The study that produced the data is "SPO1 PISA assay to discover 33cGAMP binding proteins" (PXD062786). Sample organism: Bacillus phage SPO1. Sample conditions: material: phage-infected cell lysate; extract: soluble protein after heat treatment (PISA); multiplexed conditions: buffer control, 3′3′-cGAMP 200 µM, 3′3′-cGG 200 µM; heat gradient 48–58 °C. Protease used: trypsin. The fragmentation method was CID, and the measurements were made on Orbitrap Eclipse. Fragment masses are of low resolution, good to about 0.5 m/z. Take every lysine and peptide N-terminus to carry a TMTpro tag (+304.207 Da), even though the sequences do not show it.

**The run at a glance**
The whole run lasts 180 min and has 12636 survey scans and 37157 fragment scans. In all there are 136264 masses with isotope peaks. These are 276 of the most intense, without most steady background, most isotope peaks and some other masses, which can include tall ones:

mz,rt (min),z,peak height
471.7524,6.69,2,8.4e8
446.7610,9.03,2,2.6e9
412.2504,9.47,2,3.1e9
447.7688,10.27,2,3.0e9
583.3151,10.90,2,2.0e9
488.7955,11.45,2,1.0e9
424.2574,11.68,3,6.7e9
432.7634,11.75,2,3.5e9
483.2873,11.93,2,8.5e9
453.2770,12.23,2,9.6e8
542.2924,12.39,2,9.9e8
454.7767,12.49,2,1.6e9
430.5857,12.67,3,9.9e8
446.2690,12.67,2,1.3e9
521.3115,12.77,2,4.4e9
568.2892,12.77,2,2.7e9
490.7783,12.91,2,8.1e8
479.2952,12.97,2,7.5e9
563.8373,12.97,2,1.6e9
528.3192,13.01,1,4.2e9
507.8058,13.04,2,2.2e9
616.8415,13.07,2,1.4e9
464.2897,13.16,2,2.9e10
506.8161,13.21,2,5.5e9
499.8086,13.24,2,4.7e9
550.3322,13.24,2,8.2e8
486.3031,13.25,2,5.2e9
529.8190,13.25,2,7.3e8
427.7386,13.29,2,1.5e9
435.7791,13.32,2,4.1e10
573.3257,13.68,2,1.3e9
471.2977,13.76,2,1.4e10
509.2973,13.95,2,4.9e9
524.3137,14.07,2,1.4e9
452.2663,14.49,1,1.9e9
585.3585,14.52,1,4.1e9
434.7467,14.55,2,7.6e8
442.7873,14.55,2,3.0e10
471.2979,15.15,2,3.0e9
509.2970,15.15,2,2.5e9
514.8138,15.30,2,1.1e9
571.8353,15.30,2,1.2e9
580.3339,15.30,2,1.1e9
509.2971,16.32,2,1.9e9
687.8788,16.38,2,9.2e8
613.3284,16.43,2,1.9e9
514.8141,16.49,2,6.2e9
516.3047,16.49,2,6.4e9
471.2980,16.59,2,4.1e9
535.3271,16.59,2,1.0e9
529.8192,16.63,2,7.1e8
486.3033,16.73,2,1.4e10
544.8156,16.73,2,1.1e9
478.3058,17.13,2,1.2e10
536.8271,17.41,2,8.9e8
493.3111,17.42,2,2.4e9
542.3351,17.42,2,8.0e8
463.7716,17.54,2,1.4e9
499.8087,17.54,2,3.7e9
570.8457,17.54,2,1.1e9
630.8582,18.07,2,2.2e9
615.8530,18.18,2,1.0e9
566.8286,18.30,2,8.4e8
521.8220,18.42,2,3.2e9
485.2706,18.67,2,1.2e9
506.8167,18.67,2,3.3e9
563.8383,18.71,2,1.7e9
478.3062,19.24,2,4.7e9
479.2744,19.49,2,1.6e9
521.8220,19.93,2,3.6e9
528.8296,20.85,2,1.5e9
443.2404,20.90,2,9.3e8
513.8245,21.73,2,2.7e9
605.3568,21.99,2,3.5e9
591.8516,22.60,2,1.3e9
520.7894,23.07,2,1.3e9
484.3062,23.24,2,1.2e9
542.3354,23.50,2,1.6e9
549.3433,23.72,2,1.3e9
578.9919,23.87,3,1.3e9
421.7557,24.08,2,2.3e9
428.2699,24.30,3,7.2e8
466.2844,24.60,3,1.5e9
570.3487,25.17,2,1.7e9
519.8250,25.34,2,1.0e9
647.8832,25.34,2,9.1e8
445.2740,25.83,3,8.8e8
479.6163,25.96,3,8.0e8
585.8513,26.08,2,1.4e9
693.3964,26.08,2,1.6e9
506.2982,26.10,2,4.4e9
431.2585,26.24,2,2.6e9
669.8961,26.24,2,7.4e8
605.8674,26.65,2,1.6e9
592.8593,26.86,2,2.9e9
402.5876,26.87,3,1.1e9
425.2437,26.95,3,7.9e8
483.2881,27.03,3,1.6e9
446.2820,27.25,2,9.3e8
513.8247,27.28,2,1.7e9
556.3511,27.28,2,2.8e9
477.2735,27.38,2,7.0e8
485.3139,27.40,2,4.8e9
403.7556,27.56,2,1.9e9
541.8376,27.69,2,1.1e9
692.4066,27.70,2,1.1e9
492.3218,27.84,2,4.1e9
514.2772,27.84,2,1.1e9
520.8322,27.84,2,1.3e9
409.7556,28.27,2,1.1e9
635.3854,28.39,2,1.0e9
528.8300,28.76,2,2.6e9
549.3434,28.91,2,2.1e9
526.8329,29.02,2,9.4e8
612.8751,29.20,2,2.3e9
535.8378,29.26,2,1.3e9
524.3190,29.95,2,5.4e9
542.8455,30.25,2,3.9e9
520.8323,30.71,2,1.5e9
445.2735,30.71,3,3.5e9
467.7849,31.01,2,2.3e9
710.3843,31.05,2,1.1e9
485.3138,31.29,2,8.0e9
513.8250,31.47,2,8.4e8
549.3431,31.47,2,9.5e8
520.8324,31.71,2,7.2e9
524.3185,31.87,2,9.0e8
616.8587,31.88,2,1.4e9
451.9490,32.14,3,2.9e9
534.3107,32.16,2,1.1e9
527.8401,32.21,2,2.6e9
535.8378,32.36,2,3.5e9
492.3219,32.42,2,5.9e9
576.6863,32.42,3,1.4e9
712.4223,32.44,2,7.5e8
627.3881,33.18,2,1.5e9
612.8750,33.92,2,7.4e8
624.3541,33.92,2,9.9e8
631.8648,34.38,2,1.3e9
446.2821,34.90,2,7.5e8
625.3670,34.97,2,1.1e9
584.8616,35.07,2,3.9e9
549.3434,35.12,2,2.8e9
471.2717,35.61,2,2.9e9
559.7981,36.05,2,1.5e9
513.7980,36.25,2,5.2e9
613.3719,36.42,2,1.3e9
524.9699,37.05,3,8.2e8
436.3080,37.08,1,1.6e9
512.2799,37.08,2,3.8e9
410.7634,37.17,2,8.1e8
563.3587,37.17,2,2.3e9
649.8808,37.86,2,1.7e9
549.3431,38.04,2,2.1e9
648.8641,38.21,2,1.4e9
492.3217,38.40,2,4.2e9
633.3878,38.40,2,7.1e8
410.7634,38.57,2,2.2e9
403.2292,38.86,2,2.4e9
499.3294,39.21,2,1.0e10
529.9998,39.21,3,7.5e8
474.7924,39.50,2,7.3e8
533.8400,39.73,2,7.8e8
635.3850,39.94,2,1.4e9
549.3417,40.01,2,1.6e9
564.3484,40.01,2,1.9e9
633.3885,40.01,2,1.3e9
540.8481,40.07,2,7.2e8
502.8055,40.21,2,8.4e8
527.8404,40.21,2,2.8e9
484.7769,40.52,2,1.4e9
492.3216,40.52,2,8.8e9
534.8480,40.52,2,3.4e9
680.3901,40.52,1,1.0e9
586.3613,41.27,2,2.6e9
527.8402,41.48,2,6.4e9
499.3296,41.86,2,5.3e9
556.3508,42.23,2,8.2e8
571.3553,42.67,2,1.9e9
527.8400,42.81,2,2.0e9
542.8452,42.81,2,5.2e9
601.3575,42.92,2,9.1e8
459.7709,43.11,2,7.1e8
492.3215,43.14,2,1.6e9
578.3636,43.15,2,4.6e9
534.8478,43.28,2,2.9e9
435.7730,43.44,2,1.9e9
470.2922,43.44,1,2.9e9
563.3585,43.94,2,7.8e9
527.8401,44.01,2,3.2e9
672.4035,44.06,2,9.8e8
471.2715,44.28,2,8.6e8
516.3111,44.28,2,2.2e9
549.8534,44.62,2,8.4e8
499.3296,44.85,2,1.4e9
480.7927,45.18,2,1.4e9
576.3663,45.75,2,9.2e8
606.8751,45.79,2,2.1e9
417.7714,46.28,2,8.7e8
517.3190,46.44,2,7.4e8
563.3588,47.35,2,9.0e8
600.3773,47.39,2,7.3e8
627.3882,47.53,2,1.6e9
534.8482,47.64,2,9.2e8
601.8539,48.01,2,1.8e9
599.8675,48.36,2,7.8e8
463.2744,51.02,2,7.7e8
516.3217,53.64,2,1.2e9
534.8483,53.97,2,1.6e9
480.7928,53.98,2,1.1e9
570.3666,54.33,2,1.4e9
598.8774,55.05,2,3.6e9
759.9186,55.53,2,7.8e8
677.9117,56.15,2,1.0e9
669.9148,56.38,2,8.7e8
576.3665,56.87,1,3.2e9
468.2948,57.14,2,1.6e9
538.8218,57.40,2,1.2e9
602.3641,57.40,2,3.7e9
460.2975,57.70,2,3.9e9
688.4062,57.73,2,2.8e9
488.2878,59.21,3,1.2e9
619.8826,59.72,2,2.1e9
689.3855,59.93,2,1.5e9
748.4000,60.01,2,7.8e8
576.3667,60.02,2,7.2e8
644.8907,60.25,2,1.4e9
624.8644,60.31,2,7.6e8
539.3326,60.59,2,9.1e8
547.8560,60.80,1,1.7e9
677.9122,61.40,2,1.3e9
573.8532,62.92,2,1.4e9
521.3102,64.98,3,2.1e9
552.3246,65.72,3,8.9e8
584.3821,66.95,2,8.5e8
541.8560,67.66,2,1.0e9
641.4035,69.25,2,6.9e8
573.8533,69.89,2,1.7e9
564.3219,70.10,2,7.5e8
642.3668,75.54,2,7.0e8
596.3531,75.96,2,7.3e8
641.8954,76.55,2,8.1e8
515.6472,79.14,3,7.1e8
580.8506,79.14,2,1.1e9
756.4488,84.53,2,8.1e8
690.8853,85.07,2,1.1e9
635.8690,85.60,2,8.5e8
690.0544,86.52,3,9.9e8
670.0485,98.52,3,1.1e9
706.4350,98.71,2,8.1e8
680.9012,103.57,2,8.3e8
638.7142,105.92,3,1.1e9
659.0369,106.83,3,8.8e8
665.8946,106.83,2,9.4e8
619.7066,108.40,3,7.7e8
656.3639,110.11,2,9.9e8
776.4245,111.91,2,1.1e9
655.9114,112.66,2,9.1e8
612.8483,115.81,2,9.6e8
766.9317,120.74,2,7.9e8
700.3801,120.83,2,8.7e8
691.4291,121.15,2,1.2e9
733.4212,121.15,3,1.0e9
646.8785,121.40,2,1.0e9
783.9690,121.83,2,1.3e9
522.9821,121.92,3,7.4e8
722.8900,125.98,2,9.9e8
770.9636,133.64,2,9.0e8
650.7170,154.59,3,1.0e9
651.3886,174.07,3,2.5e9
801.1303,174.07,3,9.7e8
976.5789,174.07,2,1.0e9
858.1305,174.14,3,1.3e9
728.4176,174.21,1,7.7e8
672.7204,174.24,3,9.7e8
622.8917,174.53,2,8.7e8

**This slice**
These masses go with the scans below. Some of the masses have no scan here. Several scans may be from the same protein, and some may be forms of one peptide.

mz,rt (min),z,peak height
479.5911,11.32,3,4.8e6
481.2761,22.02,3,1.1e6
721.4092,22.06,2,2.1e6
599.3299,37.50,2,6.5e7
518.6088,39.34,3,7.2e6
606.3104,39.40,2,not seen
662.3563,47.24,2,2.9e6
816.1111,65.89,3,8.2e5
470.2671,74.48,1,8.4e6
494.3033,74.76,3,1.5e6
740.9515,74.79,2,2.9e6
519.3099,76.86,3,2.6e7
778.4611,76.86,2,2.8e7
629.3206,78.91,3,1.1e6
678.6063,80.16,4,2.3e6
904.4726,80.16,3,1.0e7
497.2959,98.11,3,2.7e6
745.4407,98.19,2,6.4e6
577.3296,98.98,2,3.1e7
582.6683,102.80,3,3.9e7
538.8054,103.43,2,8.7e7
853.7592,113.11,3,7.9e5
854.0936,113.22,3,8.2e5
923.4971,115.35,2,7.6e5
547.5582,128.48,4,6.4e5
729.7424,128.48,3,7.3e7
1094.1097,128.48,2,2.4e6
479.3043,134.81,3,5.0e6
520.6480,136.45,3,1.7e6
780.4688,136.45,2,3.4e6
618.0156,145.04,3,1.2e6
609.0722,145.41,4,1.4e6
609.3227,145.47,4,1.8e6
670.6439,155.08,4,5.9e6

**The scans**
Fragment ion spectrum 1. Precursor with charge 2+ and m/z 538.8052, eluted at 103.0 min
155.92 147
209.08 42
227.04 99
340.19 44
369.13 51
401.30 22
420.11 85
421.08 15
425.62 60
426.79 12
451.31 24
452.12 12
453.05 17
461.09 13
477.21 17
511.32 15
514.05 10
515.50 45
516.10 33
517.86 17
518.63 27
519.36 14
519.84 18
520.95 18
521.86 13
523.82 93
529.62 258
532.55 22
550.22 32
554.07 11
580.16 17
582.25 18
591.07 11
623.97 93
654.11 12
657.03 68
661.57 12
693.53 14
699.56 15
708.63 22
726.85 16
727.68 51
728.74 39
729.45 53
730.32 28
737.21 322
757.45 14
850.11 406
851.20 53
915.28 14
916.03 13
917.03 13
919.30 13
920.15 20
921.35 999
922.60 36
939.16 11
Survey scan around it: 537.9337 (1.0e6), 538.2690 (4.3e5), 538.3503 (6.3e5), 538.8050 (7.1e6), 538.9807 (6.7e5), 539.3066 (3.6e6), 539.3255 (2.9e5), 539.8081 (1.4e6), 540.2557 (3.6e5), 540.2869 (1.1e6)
Sequence: DGFLLAH
Conf.: 99%
Fragment annotation: 155.92: y(1) | 227.04: y(2) | 340.19: y(3) | 420.11: b(1) | 421.08: b(1) M+1 | 529.62: prec-H2O²⁺ | 623.97: b(3) | 657.03: y(6) | 737.21: b(4) | 850.11: b(5) | 851.20: b(5) M+1 | 921.35: b(6)

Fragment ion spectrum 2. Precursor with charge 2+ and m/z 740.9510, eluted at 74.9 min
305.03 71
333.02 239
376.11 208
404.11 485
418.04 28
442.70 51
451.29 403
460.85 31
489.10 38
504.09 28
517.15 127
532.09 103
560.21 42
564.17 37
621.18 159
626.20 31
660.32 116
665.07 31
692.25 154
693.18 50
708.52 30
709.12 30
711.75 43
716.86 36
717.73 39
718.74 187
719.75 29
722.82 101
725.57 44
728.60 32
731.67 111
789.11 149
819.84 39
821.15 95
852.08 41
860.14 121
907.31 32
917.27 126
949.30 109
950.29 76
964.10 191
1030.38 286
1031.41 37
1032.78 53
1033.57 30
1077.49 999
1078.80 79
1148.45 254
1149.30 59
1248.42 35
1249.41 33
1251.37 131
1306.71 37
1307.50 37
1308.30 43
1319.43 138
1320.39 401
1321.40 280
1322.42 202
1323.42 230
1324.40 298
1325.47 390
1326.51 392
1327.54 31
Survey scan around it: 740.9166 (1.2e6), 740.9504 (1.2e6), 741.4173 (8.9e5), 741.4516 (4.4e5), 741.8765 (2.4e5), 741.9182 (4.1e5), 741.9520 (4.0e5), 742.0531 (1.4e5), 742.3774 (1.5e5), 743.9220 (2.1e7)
Sequence: VGAGAEAGIK
Conf.: 99%
Fragment annotation: 376.11: a(1) | 404.11: b(1) | 451.29: y(1) | 504.09: a(3) | 532.09: b(3) | 564.17: y(2) | 621.18: y(3) | 660.32: b(5) | 692.25: y(4) | 693.18: y(4) M+1 | 731.67: prec-H2O²⁺ | 789.11: b(6) | 821.15: y(5) | 860.14: b(7) | 917.27: b(8) | 949.30: y(7) | 950.29: y(7) M+1 | 1030.38: b(9) | 1031.41: b(9) M+1 | 1077.49: y(9)

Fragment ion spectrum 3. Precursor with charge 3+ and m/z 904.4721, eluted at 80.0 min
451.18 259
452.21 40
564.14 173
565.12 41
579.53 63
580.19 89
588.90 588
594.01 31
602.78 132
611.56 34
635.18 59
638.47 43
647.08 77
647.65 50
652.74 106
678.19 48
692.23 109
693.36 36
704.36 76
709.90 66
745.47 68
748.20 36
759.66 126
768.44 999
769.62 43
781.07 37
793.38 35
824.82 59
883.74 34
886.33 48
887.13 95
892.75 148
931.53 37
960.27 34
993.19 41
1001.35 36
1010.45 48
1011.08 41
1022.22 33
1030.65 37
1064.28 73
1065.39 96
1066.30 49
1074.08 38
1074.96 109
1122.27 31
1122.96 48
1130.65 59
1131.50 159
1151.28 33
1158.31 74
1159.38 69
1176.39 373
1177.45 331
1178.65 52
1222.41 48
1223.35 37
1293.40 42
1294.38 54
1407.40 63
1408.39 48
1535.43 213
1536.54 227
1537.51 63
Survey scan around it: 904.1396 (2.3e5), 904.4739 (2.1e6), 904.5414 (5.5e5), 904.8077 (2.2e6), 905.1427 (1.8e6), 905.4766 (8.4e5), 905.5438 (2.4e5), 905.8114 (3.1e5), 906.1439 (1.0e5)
Sequence: ESLNSGTASAANQPGDGGTGALK
Conf.: 99%
Fragment annotation: 451.18: y(1) | 452.21: y(1) M+1 | 564.14: y(2) | 565.12: y(2) M+1 | 588.90: y(10)²⁺ | 635.18: y(3) | 647.08: b(11)²⁺ | 652.74: y(11)²⁺ | 692.23: y(4) | 693.36: y(4) M+1 | 704.36: b(12)²⁺ | 709.90: y(12)²⁺ | 745.47: y(13)²⁺ | 748.20: b(4) | 759.66: b(13)-H2O²⁺ or b(13)-NH3²⁺ | 768.44: b(13)²⁺ | 793.38: y(5) | 993.19: b(7) | 1010.45: b(19)²⁺ | 1022.22: y(8) | 1064.28: b(8) | 1065.39: b(21)-H2O²⁺ | 1074.96: b(21)²⁺ | 1151.28: b(9) | 1176.39: y(10) | 1177.45: y(10) M+1 | 1222.41: b(10) | 1223.35: b(10) M+1 | 1293.40: b(11) | 1407.40: b(12) | 1408.39: b(12) M+1 | 1535.43: b(13) | 1536.54: b(13) M+1

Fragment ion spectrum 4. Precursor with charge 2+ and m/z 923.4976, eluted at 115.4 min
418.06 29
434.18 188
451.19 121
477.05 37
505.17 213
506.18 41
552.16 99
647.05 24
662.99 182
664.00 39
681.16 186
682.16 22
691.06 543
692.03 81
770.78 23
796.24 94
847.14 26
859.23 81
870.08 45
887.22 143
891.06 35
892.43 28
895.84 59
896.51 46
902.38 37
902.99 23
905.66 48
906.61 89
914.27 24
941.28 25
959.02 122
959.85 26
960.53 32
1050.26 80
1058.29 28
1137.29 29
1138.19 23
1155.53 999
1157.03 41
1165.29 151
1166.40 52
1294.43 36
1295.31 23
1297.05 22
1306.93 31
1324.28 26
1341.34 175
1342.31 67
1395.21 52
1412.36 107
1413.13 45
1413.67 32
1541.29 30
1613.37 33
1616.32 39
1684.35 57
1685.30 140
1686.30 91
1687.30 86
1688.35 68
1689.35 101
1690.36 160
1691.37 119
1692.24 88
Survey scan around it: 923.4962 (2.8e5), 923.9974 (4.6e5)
Sequence: EAWPVYDETK
Conf.: 99%
Fragment annotation: 434.18: b(1) or y(1)-NH3 | 451.19: y(1) | 477.05: a(2) | 505.17: b(2) | 506.18: b(2) M+1 | 552.16: y(2) | 662.99: a(3) | 681.16: y(3) | 682.16: y(3) M+1 | 691.06: b(3) | 692.03: b(3) M+1 | 796.24: y(4) | 859.23: a(5) | 887.22: b(5) | 914.27: prec-H2O²⁺ | 941.28: y(5)-H2O | 959.02: y(5) | 959.85: y(5) M+1 | 1050.26: b(6) | 1058.29: y(6) | 1155.53: y(7) | 1165.29: b(7) | 1166.40: b(7) M+1 | 1294.43: b(8) | 1295.31: b(8) M+1 | 1341.34: y(8) | 1342.31: y(8) M+1 | 1412.36: y(9)

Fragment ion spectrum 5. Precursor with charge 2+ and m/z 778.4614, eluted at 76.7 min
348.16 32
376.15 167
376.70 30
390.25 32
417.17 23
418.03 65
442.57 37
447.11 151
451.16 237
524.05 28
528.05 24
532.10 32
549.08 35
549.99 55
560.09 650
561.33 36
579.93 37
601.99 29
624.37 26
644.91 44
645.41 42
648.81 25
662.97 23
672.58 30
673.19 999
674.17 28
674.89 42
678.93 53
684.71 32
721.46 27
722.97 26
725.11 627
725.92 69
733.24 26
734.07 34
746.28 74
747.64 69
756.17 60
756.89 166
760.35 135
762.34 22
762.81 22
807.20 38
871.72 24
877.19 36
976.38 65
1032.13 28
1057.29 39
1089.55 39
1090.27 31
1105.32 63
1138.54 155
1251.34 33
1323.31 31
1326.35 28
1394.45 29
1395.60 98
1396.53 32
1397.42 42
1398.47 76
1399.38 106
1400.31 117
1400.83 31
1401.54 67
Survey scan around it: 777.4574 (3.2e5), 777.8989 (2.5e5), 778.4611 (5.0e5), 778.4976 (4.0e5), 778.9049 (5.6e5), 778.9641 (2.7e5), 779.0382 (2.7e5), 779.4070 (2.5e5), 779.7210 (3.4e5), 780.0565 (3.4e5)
Sequence: LTTEQVEK
Conf.: 90%
Fragment annotation: 390.25: a(1) | 418.03: b(1) | 451.16: y(1) | 807.20: y(4) | 877.19: b(5) | 976.38: b(6) | 1105.32: b(7) | 1138.54: y(7)

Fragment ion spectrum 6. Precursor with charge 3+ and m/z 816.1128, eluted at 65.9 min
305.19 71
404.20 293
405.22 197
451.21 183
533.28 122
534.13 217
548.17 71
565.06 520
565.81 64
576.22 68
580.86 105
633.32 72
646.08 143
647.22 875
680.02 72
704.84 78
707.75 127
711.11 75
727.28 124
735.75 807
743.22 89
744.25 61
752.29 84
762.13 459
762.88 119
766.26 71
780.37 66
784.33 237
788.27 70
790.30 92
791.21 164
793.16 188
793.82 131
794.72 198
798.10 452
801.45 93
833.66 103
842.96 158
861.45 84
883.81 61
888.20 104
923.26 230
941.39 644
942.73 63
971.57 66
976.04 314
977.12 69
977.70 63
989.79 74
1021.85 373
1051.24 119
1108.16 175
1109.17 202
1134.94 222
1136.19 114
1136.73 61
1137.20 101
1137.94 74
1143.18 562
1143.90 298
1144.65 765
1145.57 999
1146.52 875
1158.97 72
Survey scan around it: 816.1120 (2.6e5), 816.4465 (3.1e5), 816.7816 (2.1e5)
Sequence: VTAGEVDKDDQDNK
Conf.: 99%
Fragment annotation: 404.20: b(1) | 451.21: y(1) | 565.06: y(2) | 576.22: b(3) | 633.32: b(4) | 680.02: y(3) | 704.84: b(8)²⁺ | 735.75: y(7)²⁺ | 762.13: b(5) or b(9)²⁺ | 784.33: y(8)-H2O²⁺ | 790.30: y(4)-H2O | 791.21: y(4)-NH3 | 793.16: y(8)²⁺ | 842.96: y(9)²⁺ | 861.45: b(6) | 883.81: b(11)²⁺ | 923.26: y(5) | 941.39: b(12)²⁺ | 971.57: y(12)²⁺ | 1021.85: y(13)²⁺

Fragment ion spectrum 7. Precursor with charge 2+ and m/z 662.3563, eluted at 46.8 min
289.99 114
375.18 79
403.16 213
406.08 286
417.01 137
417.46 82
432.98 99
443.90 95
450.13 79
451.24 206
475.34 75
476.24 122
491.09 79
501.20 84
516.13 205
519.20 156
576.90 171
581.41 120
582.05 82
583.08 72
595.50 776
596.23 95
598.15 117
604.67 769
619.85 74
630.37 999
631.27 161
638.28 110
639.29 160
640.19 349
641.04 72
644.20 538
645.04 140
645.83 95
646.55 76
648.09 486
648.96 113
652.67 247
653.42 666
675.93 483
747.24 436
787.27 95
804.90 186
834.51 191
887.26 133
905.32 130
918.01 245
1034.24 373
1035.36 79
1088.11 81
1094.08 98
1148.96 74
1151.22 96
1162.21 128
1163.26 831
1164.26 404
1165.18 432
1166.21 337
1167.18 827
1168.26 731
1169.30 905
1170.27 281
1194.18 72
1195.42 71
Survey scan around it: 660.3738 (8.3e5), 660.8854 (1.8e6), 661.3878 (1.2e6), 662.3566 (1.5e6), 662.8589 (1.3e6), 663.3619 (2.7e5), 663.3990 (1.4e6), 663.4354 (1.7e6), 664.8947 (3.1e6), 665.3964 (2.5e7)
Sequence: TIEVSAERD
Conf.: 99%
Fragment annotation: 289.99: y(2) | 403.16: y(7)²⁺ | 406.08: b(1) | 491.09: a(2) | 501.20: b(2)-H2O | 519.20: b(2) | 576.90: y(5) | 648.09: b(3) | 648.96: b(3) M+1 | 653.42: prec-H2O²⁺ | 675.93: y(6) | 747.24: b(4) | 804.90: y(7) | 887.26: b(6)-H2O | 905.32: b(6) | 918.01: y(8) | 1034.24: b(7) | 1035.36: b(7) M+1

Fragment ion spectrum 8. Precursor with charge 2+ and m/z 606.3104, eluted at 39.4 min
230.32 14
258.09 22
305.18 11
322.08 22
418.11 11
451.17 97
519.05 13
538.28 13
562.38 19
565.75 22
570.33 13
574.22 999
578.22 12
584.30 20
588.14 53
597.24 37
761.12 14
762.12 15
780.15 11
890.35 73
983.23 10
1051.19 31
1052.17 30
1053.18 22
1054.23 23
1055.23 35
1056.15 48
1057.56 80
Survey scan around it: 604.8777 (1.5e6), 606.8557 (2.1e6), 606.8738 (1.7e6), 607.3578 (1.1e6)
Sequence: NGWVEM[Oxidation]R
Conf.: 90%
Fragment annotation: 322.08: y(2) | 451.17: y(3) | 597.24: prec-H2O²⁺ | 890.35: b(5)

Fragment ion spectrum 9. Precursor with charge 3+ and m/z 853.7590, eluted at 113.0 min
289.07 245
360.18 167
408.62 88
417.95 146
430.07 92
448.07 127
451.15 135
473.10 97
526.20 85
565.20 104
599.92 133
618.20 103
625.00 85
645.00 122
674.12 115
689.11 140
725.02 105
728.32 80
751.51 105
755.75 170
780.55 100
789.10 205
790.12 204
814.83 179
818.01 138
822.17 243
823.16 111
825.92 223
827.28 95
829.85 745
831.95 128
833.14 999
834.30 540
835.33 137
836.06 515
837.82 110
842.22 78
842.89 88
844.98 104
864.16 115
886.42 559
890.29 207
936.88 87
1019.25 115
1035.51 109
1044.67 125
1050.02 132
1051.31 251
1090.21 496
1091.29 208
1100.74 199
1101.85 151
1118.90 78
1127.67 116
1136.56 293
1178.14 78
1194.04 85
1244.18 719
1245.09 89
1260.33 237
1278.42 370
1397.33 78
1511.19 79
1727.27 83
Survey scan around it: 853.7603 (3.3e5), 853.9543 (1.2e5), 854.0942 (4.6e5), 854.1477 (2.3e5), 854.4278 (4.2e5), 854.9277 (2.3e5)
Sequence: LGTGTVPSSYEINM[Oxidation]SGGDLANR
Conf.: 90%
Fragment annotation: 289.07: y(2) | 360.18: y(3) | 417.95: b(1) | 473.10: y(4) | 645.00: y(6) | 728.32: y(13)²⁺ | 755.75: b(12)²⁺ | 789.10: y(8) | 833.14: b(6) | 834.30: b(6) M+1 | 864.16: y(16)²⁺ | 886.42: b(14)²⁺ | 1050.02: y(10) | 1100.74: b(19)²⁺

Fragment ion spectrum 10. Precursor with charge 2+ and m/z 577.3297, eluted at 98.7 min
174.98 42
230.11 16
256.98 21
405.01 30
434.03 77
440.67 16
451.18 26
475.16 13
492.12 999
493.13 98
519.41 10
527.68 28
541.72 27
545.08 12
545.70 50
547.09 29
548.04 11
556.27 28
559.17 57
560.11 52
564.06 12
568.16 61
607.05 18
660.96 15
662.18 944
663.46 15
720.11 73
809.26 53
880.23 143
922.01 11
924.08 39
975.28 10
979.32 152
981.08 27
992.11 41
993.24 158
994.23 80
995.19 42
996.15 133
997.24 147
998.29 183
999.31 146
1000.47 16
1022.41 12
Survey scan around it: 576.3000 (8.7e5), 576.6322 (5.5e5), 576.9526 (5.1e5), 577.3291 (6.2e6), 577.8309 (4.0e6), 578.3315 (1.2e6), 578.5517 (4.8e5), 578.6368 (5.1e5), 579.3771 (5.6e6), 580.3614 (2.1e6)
Sequence: EIDFAVR
Conf.: 99%
Fragment annotation: 174.98: y(1) | 256.98: y(2)-NH3 | 434.03: b(1) | 492.12: y(4) | 493.13: y(4) M+1 | 547.09: b(2) | 548.04: b(2) M+1 | 568.16: prec-H2O²⁺ | 662.18: b(3) | 720.11: y(6) | 809.26: b(4) | 880.23: b(5) | 979.32: b(6)

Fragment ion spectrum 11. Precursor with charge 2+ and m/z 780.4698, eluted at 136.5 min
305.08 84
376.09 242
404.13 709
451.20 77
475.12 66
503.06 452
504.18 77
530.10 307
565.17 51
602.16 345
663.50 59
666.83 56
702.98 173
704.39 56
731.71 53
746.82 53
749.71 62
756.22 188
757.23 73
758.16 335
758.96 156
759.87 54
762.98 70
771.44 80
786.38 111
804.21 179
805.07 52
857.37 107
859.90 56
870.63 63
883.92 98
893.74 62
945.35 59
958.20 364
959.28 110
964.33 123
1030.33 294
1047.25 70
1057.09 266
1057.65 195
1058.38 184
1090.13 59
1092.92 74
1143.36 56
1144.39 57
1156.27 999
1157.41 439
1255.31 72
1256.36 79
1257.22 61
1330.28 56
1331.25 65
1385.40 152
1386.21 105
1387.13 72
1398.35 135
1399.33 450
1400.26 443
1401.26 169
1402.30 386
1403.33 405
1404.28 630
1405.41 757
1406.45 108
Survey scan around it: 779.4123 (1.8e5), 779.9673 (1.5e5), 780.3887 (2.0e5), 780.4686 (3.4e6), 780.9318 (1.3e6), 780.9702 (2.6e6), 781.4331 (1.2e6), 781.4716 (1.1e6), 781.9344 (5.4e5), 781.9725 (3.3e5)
Sequence: VVVTTPELLER
Conf.: 99%
Fragment annotation: 376.09: a(1) | 404.13: b(1) | 475.12: a(2) | 503.06: b(2) | 504.18: b(2) M+1 | 530.10: y(4) | 602.16: b(3) | 702.98: b(4) | 756.22: y(6) | 757.23: y(6) M+1 | 771.44: prec-H2O²⁺ | 786.38: b(5)-H2O | 804.21: b(5) | 805.07: b(5) M+1 | 857.37: y(7) | 958.20: y(8) | 959.28: y(8) M+1 | 1030.33: b(7) | 1143.36: b(8) | 1156.27: y(10) | 1157.41: y(10) M+1 | 1256.36: b(9) | 1257.22: b(9) M+1 | 1385.40: b(10) | 1386.21: b(10) M+1

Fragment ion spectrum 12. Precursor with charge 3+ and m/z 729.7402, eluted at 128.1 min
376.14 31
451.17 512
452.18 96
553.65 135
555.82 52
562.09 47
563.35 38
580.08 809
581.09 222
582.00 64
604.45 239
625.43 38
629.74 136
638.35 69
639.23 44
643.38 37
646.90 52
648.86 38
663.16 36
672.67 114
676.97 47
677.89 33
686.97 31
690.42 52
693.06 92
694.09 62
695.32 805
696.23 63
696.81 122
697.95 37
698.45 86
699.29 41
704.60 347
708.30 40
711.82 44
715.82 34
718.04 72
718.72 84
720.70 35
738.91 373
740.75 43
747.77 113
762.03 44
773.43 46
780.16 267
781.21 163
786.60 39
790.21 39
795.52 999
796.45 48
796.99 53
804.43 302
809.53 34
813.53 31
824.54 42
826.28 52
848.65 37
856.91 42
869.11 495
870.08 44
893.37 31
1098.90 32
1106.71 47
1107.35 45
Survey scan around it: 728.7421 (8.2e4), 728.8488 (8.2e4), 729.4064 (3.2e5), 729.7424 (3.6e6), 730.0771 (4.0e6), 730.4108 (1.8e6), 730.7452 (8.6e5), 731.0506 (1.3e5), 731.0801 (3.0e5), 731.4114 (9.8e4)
Sequence: AIDQGPGYTSISLEK
Conf.: 99%
Fragment annotation: 376.14: b(1) | 451.17: y(1) | 452.18: y(1) M+1 | 553.65: b(8)²⁺ | 562.09: y(2)-H2O | 580.08: y(2) | 581.09: y(2) M+1 | 604.45: b(9)²⁺ | 693.06: y(3) | 695.32: b(11)-H2O²⁺ | 704.60: b(11)²⁺ | 738.91: b(12)-H2O²⁺ | 747.77: b(12)²⁺ | 780.16: y(4) | 781.21: y(4) M+1 | 795.52: b(13)-H2O²⁺ | 804.43: b(13)²⁺ | 869.11: b(14)²⁺ | 893.37: y(5)

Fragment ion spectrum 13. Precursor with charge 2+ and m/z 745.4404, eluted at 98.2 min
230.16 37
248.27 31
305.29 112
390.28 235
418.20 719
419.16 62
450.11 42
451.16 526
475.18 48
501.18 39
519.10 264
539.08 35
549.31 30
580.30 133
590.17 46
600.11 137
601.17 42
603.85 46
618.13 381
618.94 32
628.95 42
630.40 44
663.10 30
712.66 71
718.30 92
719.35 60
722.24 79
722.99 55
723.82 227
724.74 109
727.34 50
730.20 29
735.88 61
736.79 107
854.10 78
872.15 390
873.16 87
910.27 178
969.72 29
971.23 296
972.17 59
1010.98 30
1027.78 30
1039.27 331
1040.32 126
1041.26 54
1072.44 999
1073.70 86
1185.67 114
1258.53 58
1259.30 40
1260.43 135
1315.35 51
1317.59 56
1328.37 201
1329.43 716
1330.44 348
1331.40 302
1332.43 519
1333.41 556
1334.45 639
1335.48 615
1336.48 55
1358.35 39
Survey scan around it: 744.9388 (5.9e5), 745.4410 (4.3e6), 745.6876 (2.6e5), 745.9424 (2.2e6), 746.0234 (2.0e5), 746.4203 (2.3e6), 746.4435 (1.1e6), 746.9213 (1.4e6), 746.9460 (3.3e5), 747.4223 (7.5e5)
Sequence: ITVEYEK
Conf.: 95%
Fragment annotation: 390.28: a(1) | 418.20: b(1) | 419.16: b(1) M+1 | 451.16: y(1) | 501.18: b(2)-H2O | 519.10: b(2) | 580.30: y(2) | 590.17: a(3) | 600.11: b(3)-H2O | 601.17: b(3)-H2O M+1 | 618.13: b(3) | 618.94: b(3) M+1 | 854.10: y(4)-H2O | 872.15: y(4) | 873.16: y(4) M+1 | 910.27: b(5) | 971.23: y(5) | 972.17: y(5) M+1 | 1039.27: b(6) | 1040.32: b(6) M+1 | 1072.44: y(6)

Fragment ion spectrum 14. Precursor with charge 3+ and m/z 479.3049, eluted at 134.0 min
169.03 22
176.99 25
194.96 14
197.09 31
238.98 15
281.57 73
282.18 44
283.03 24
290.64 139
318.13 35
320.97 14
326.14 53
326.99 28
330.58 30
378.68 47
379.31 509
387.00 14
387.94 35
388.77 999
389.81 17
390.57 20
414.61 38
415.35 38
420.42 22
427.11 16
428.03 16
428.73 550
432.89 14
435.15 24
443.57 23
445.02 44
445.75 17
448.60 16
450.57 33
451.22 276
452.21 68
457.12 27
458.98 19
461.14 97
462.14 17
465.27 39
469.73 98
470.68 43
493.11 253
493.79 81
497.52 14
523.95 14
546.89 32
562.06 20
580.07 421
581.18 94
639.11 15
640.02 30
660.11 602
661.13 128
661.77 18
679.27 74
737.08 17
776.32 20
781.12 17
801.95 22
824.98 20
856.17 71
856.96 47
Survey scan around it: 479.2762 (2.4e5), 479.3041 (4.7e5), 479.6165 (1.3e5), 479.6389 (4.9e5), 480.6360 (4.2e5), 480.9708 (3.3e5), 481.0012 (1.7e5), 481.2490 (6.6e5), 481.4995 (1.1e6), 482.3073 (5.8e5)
Sequence: LELPVEK
Conf.: 99%
Fragment annotation: 290.64: y(2)²⁺ | 379.31: b(4)²⁺ | 388.77: y(4)²⁺ | 428.73: b(5)²⁺ | 445.02: y(5)²⁺ | 451.22: y(1) | 452.21: y(1) M+1 | 493.11: b(6)²⁺ | 580.07: y(2) | 581.18: y(2) M+1 | 660.11: b(3) | 661.13: b(3) M+1 | 679.27: y(3) | 776.32: y(4)

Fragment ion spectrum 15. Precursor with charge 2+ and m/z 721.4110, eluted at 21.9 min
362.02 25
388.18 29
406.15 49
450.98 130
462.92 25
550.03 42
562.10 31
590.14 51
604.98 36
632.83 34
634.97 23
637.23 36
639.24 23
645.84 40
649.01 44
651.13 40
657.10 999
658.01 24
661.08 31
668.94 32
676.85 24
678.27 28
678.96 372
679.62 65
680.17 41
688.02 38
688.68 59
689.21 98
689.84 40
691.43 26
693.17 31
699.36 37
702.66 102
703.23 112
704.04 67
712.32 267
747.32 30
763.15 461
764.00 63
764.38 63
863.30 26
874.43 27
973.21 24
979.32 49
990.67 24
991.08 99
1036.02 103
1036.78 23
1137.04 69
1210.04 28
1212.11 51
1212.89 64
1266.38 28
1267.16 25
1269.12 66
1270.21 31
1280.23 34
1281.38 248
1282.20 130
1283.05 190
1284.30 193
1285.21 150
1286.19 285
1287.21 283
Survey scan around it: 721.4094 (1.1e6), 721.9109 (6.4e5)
Sequence: TGSEPSQK
Conf.: 98%
Fragment annotation: 406.15: b(1) | 450.98: y(1) | 462.92: b(2) | 550.03: b(3) | 562.10: y(2)-NH3 | 649.01: y(3)-NH3 | 651.13: a(4) | 661.08: b(4)-H2O | 678.96: b(4) | 712.32: prec-H2O²⁺ | 763.15: y(4) | 764.00: y(4) M+1 | 863.30: b(6) | 973.21: b(7)-H2O | 979.32: y(6) | 991.08: b(7)

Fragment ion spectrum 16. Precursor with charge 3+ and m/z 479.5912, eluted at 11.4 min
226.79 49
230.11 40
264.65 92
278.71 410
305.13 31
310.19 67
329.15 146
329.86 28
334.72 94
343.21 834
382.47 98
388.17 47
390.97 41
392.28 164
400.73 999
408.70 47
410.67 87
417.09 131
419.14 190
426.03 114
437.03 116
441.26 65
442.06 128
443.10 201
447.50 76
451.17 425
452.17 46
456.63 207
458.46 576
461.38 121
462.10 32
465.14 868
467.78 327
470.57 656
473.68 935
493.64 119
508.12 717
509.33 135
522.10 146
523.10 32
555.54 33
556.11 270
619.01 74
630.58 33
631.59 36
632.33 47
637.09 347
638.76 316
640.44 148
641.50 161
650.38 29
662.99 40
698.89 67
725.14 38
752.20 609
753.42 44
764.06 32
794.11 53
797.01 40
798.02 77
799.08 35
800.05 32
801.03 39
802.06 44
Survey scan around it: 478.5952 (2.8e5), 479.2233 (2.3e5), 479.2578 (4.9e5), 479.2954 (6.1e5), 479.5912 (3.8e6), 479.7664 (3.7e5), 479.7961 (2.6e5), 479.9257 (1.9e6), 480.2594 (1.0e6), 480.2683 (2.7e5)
Sequence: NHEDEGK
Conf.: 99%
Fragment annotation: 278.71: b(2)²⁺ | 343.21: b(3)²⁺ | 400.73: b(4)²⁺ | 419.14: b(1) | 451.17: y(1) | 452.17: y(1) M+1 | 456.63: b(5)-NH3²⁺ or b(5)-H2O²⁺ | 465.14: b(5)²⁺ | 473.68: prec-H2O³⁺ | 493.64: b(6)²⁺ | 508.12: y(2) | 556.11: b(2) | 637.09: y(3) | 752.20: y(4)

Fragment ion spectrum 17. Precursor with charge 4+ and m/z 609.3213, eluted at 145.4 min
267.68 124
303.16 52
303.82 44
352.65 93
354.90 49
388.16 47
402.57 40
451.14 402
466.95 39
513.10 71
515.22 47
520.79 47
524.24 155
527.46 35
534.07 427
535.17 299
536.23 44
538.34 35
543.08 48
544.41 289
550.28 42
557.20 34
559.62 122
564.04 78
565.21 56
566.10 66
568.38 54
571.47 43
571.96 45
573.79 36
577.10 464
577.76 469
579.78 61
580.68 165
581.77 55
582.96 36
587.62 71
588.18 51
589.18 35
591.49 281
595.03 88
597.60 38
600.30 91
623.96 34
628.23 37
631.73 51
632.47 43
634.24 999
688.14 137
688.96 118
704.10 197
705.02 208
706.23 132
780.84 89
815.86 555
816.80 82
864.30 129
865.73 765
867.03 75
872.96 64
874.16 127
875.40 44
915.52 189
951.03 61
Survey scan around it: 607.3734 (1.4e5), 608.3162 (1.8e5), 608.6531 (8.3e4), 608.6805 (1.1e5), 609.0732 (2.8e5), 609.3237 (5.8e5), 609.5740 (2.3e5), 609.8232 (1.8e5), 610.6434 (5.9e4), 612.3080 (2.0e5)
Sequence: PSVESFELDHN[Deamidated]AVVAPYVR
Conf.: 85%
Fragment annotation: 267.68: y(4)²⁺ | 352.65: y(6)²⁺ | 534.07: y(4) | 544.41: y(14)³⁺ | 704.10: y(6) | 780.84: b(11)²⁺ | 815.86: y(14)²⁺ | 865.73: b(13)²⁺ | 874.16: y(8) | 915.52: b(14)²⁺

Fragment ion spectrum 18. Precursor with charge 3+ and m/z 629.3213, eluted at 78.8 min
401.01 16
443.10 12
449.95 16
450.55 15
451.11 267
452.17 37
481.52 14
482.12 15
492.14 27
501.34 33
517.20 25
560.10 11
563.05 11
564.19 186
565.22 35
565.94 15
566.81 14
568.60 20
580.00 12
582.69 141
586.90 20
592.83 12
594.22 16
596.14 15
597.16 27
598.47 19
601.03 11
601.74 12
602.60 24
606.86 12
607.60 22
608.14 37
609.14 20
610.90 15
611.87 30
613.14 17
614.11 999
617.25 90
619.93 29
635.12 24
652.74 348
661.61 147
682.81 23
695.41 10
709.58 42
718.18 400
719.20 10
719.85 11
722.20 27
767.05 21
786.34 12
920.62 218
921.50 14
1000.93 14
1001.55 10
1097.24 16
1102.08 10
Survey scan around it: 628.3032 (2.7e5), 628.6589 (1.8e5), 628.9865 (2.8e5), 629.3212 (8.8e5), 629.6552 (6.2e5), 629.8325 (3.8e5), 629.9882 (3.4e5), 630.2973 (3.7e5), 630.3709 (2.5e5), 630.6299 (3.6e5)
Sequence: M[Oxidation]DAESM[Oxidation]YSALK
Conf.: 99%
Fragment annotation: 451.11: y(1) | 492.14: b(6)-H2O²⁺ | 501.34: b(6)²⁺ | 564.19: y(2) | 565.22: y(2) M+1 | 582.69: b(7)²⁺ | 617.25: y(3)-H2O or b(8)-H2O²⁺ | 635.12: y(3) | 652.74: b(9)-H2O²⁺ | 661.61: b(9)²⁺ | 718.18: b(10)²⁺ or y(10)²⁺ | 722.20: y(4) | 767.05: b(4)

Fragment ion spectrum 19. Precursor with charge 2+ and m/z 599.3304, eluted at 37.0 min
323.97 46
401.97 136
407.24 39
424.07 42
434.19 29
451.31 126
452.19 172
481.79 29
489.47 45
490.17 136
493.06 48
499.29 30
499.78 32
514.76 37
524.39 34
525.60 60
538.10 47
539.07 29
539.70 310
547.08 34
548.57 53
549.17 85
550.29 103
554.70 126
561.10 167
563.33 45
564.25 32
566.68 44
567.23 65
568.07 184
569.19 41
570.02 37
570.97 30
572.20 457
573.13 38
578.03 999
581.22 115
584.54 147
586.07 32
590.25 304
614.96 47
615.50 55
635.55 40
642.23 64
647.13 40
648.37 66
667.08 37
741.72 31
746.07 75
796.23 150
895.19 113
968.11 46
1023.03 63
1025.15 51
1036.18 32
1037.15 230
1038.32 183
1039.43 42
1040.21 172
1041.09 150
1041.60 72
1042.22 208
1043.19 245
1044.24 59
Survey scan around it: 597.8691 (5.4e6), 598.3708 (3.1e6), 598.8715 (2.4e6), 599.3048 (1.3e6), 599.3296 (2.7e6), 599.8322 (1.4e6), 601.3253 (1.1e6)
Sequence: FSQEVQR
Conf.: 90%
Fragment annotation: 401.97: y(3) | 424.07: a(1) | 452.19: b(1) | 590.25: prec-H2O²⁺ | 667.08: b(3) | 746.07: y(6) | 796.23: b(4) | 895.19: b(5)

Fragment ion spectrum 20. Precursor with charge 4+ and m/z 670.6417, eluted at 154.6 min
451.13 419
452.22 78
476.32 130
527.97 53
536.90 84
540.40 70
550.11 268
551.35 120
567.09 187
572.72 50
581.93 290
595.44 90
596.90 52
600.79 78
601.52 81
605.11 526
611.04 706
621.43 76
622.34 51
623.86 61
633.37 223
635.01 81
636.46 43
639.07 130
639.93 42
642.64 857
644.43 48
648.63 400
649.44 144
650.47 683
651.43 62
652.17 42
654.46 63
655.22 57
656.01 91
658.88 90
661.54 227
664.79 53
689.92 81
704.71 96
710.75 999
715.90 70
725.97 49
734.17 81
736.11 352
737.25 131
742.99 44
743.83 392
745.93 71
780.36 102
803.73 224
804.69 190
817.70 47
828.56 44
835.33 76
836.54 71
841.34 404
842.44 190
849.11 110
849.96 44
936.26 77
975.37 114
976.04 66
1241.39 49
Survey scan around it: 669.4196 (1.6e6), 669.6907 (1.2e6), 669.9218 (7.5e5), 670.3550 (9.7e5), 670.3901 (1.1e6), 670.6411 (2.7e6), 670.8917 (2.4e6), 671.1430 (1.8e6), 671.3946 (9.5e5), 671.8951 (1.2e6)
Sequence: VKDELANIDHSIADVK
Conf.: 99%
Fragment annotation: 451.13: y(1) | 452.22: y(1) M+1 | 476.32: b(3)²⁺ | 550.11: y(2) | 581.93: b(10)³⁺ | 611.04: b(11)³⁺ | 648.63: b(12)³⁺ | 689.92: b(7)²⁺ | 710.75: b(14)³⁺ | 736.11: y(4) | 737.25: y(4) M+1 | 743.83: y(11)²⁺ | 803.73: b(9)²⁺ | 849.11: y(5) | 849.96: y(5) M+1 | 936.26: y(6)

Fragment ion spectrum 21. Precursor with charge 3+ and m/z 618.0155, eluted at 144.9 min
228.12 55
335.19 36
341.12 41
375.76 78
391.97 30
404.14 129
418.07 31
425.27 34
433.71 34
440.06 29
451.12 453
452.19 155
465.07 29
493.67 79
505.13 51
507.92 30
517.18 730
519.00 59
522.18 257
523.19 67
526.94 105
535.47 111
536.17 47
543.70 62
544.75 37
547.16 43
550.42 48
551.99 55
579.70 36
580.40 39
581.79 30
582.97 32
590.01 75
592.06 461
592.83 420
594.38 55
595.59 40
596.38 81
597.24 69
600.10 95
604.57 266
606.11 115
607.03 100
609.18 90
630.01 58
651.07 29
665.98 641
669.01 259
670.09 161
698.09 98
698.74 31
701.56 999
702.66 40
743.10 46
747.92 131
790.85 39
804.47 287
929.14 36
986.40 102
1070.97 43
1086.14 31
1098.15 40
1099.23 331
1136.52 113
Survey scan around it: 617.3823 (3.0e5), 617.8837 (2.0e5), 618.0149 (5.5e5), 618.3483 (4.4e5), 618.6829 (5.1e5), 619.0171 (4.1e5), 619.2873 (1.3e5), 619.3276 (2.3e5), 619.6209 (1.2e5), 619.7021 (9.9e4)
Sequence: SIYEDTGIFAK
Conf.: 99%
Fragment annotation: 451.12: y(1) | 452.19: y(1) M+1 | 522.18: y(2) | 523.19: y(2) M+1 | 526.94: b(7)-H2O²⁺ | 535.47: b(7)²⁺ | 592.06: b(8)²⁺ | 665.98: b(9)²⁺ | 701.56: b(10)²⁺

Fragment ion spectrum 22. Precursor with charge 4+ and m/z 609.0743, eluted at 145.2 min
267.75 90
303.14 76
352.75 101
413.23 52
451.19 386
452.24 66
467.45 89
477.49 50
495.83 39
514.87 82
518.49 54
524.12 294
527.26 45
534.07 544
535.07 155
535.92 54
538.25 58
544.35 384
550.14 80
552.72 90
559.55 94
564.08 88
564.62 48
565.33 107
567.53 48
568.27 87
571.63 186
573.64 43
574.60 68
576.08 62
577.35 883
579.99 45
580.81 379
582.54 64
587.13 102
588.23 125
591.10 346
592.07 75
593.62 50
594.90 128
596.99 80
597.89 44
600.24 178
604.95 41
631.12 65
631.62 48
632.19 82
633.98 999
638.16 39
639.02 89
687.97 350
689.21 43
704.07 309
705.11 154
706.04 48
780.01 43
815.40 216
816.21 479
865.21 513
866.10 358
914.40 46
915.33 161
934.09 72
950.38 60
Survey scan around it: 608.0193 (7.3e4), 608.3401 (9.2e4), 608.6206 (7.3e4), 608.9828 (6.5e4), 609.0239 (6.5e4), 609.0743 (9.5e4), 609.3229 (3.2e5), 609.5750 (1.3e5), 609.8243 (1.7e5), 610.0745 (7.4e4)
Compared with scan 17, this peptide measures about 0.99 Da lighter. Shared peaks include scan 17's y(4), y(4)²⁺, y(6), y(6)²⁺ and y(14)²⁺.
Sequence: PSVESFELDHNAVVAPYVR
Conf.: 85%
Fragment annotation: 267.75: y(4)²⁺ | 352.75: y(6)²⁺ | 534.07: y(4) | 535.07: y(4) M+1 | 587.13: y(5)-H2O | 588.23: b(3) | 704.07: y(6) | 705.11: y(6) M+1 | 815.40: y(14)²⁺ | 816.21: b(12)²⁺ | 865.21: b(13)²⁺ | 950.38: b(15)²⁺

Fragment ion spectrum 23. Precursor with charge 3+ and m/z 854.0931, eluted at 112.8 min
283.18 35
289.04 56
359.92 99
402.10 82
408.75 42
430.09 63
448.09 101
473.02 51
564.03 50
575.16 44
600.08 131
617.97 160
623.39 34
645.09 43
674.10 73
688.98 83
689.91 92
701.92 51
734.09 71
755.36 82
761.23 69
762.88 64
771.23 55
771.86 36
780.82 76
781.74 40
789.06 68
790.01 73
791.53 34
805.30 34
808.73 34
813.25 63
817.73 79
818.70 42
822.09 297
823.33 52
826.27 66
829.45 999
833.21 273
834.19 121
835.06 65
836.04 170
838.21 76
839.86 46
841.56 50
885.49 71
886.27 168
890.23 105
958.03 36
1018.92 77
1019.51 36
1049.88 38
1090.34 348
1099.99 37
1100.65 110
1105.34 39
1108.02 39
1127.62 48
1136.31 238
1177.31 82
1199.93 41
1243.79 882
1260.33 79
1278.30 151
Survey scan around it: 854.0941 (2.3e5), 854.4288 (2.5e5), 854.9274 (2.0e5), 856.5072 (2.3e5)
Sequence: LGTGTVPSSYEINM[Oxidation]SGGDLANR at M+1
Conf.: 85%
Fragment annotation: 289.04: y(2) | 359.92: y(3) | 689.91: b(11)-H2O²⁺ | 755.36: b(12)²⁺ | 771.86: y(14)²⁺ | 886.27: b(14)²⁺ | 958.03: b(16)²⁺ | 1100.65: b(19)²⁺ | 1136.31: b(20)²⁺

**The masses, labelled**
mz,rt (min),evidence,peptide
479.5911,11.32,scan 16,NHEDEGK
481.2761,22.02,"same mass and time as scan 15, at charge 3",TGSEPSQK
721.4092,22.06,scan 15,TGSEPSQK
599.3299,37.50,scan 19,FSQEVQR
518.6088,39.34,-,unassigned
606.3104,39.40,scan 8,NGWVEM[Oxidation]R
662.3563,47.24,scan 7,TIEVSAERD
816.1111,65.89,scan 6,VTAGEVDKDDQDNK
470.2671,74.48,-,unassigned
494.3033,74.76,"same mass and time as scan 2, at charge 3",VGAGAEAGIK
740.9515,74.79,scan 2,VGAGAEAGIK
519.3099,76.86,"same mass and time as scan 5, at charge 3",LTTEQVEK
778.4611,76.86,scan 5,LTTEQVEK
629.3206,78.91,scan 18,M[Oxidation]DAESM[Oxidation]YSALK
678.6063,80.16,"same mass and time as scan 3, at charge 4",ESLNSGTASAANQPGDGGTGALK
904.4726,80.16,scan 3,ESLNSGTASAANQPGDGGTGALK
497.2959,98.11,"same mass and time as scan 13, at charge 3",ITVEYEK
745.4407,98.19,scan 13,ITVEYEK
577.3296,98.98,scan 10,EIDFAVR
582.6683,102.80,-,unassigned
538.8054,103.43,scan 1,DGFLLAH
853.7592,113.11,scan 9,LGTGTVPSSYEINM[Oxidation]SGGDLANR
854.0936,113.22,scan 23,LGTGTVPSSYEINM[Oxidation]SGGDLANR at M+1
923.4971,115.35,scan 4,EAWPVYDETK
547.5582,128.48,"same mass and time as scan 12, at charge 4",AIDQGPGYTSISLEK
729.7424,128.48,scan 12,AIDQGPGYTSISLEK
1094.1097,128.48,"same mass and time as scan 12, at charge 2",AIDQGPGYTSISLEK
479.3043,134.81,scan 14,LELPVEK
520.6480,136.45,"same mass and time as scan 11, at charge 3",VVVTTPELLER
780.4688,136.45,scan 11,VVVTTPELLER
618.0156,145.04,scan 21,SIYEDTGIFAK
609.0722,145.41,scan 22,PSVESFELDHNAVVAPYVR
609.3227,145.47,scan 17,PSVESFELDHN[Deamidated]AVVAPYVR
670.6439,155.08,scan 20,VKDELANIDHSIADVK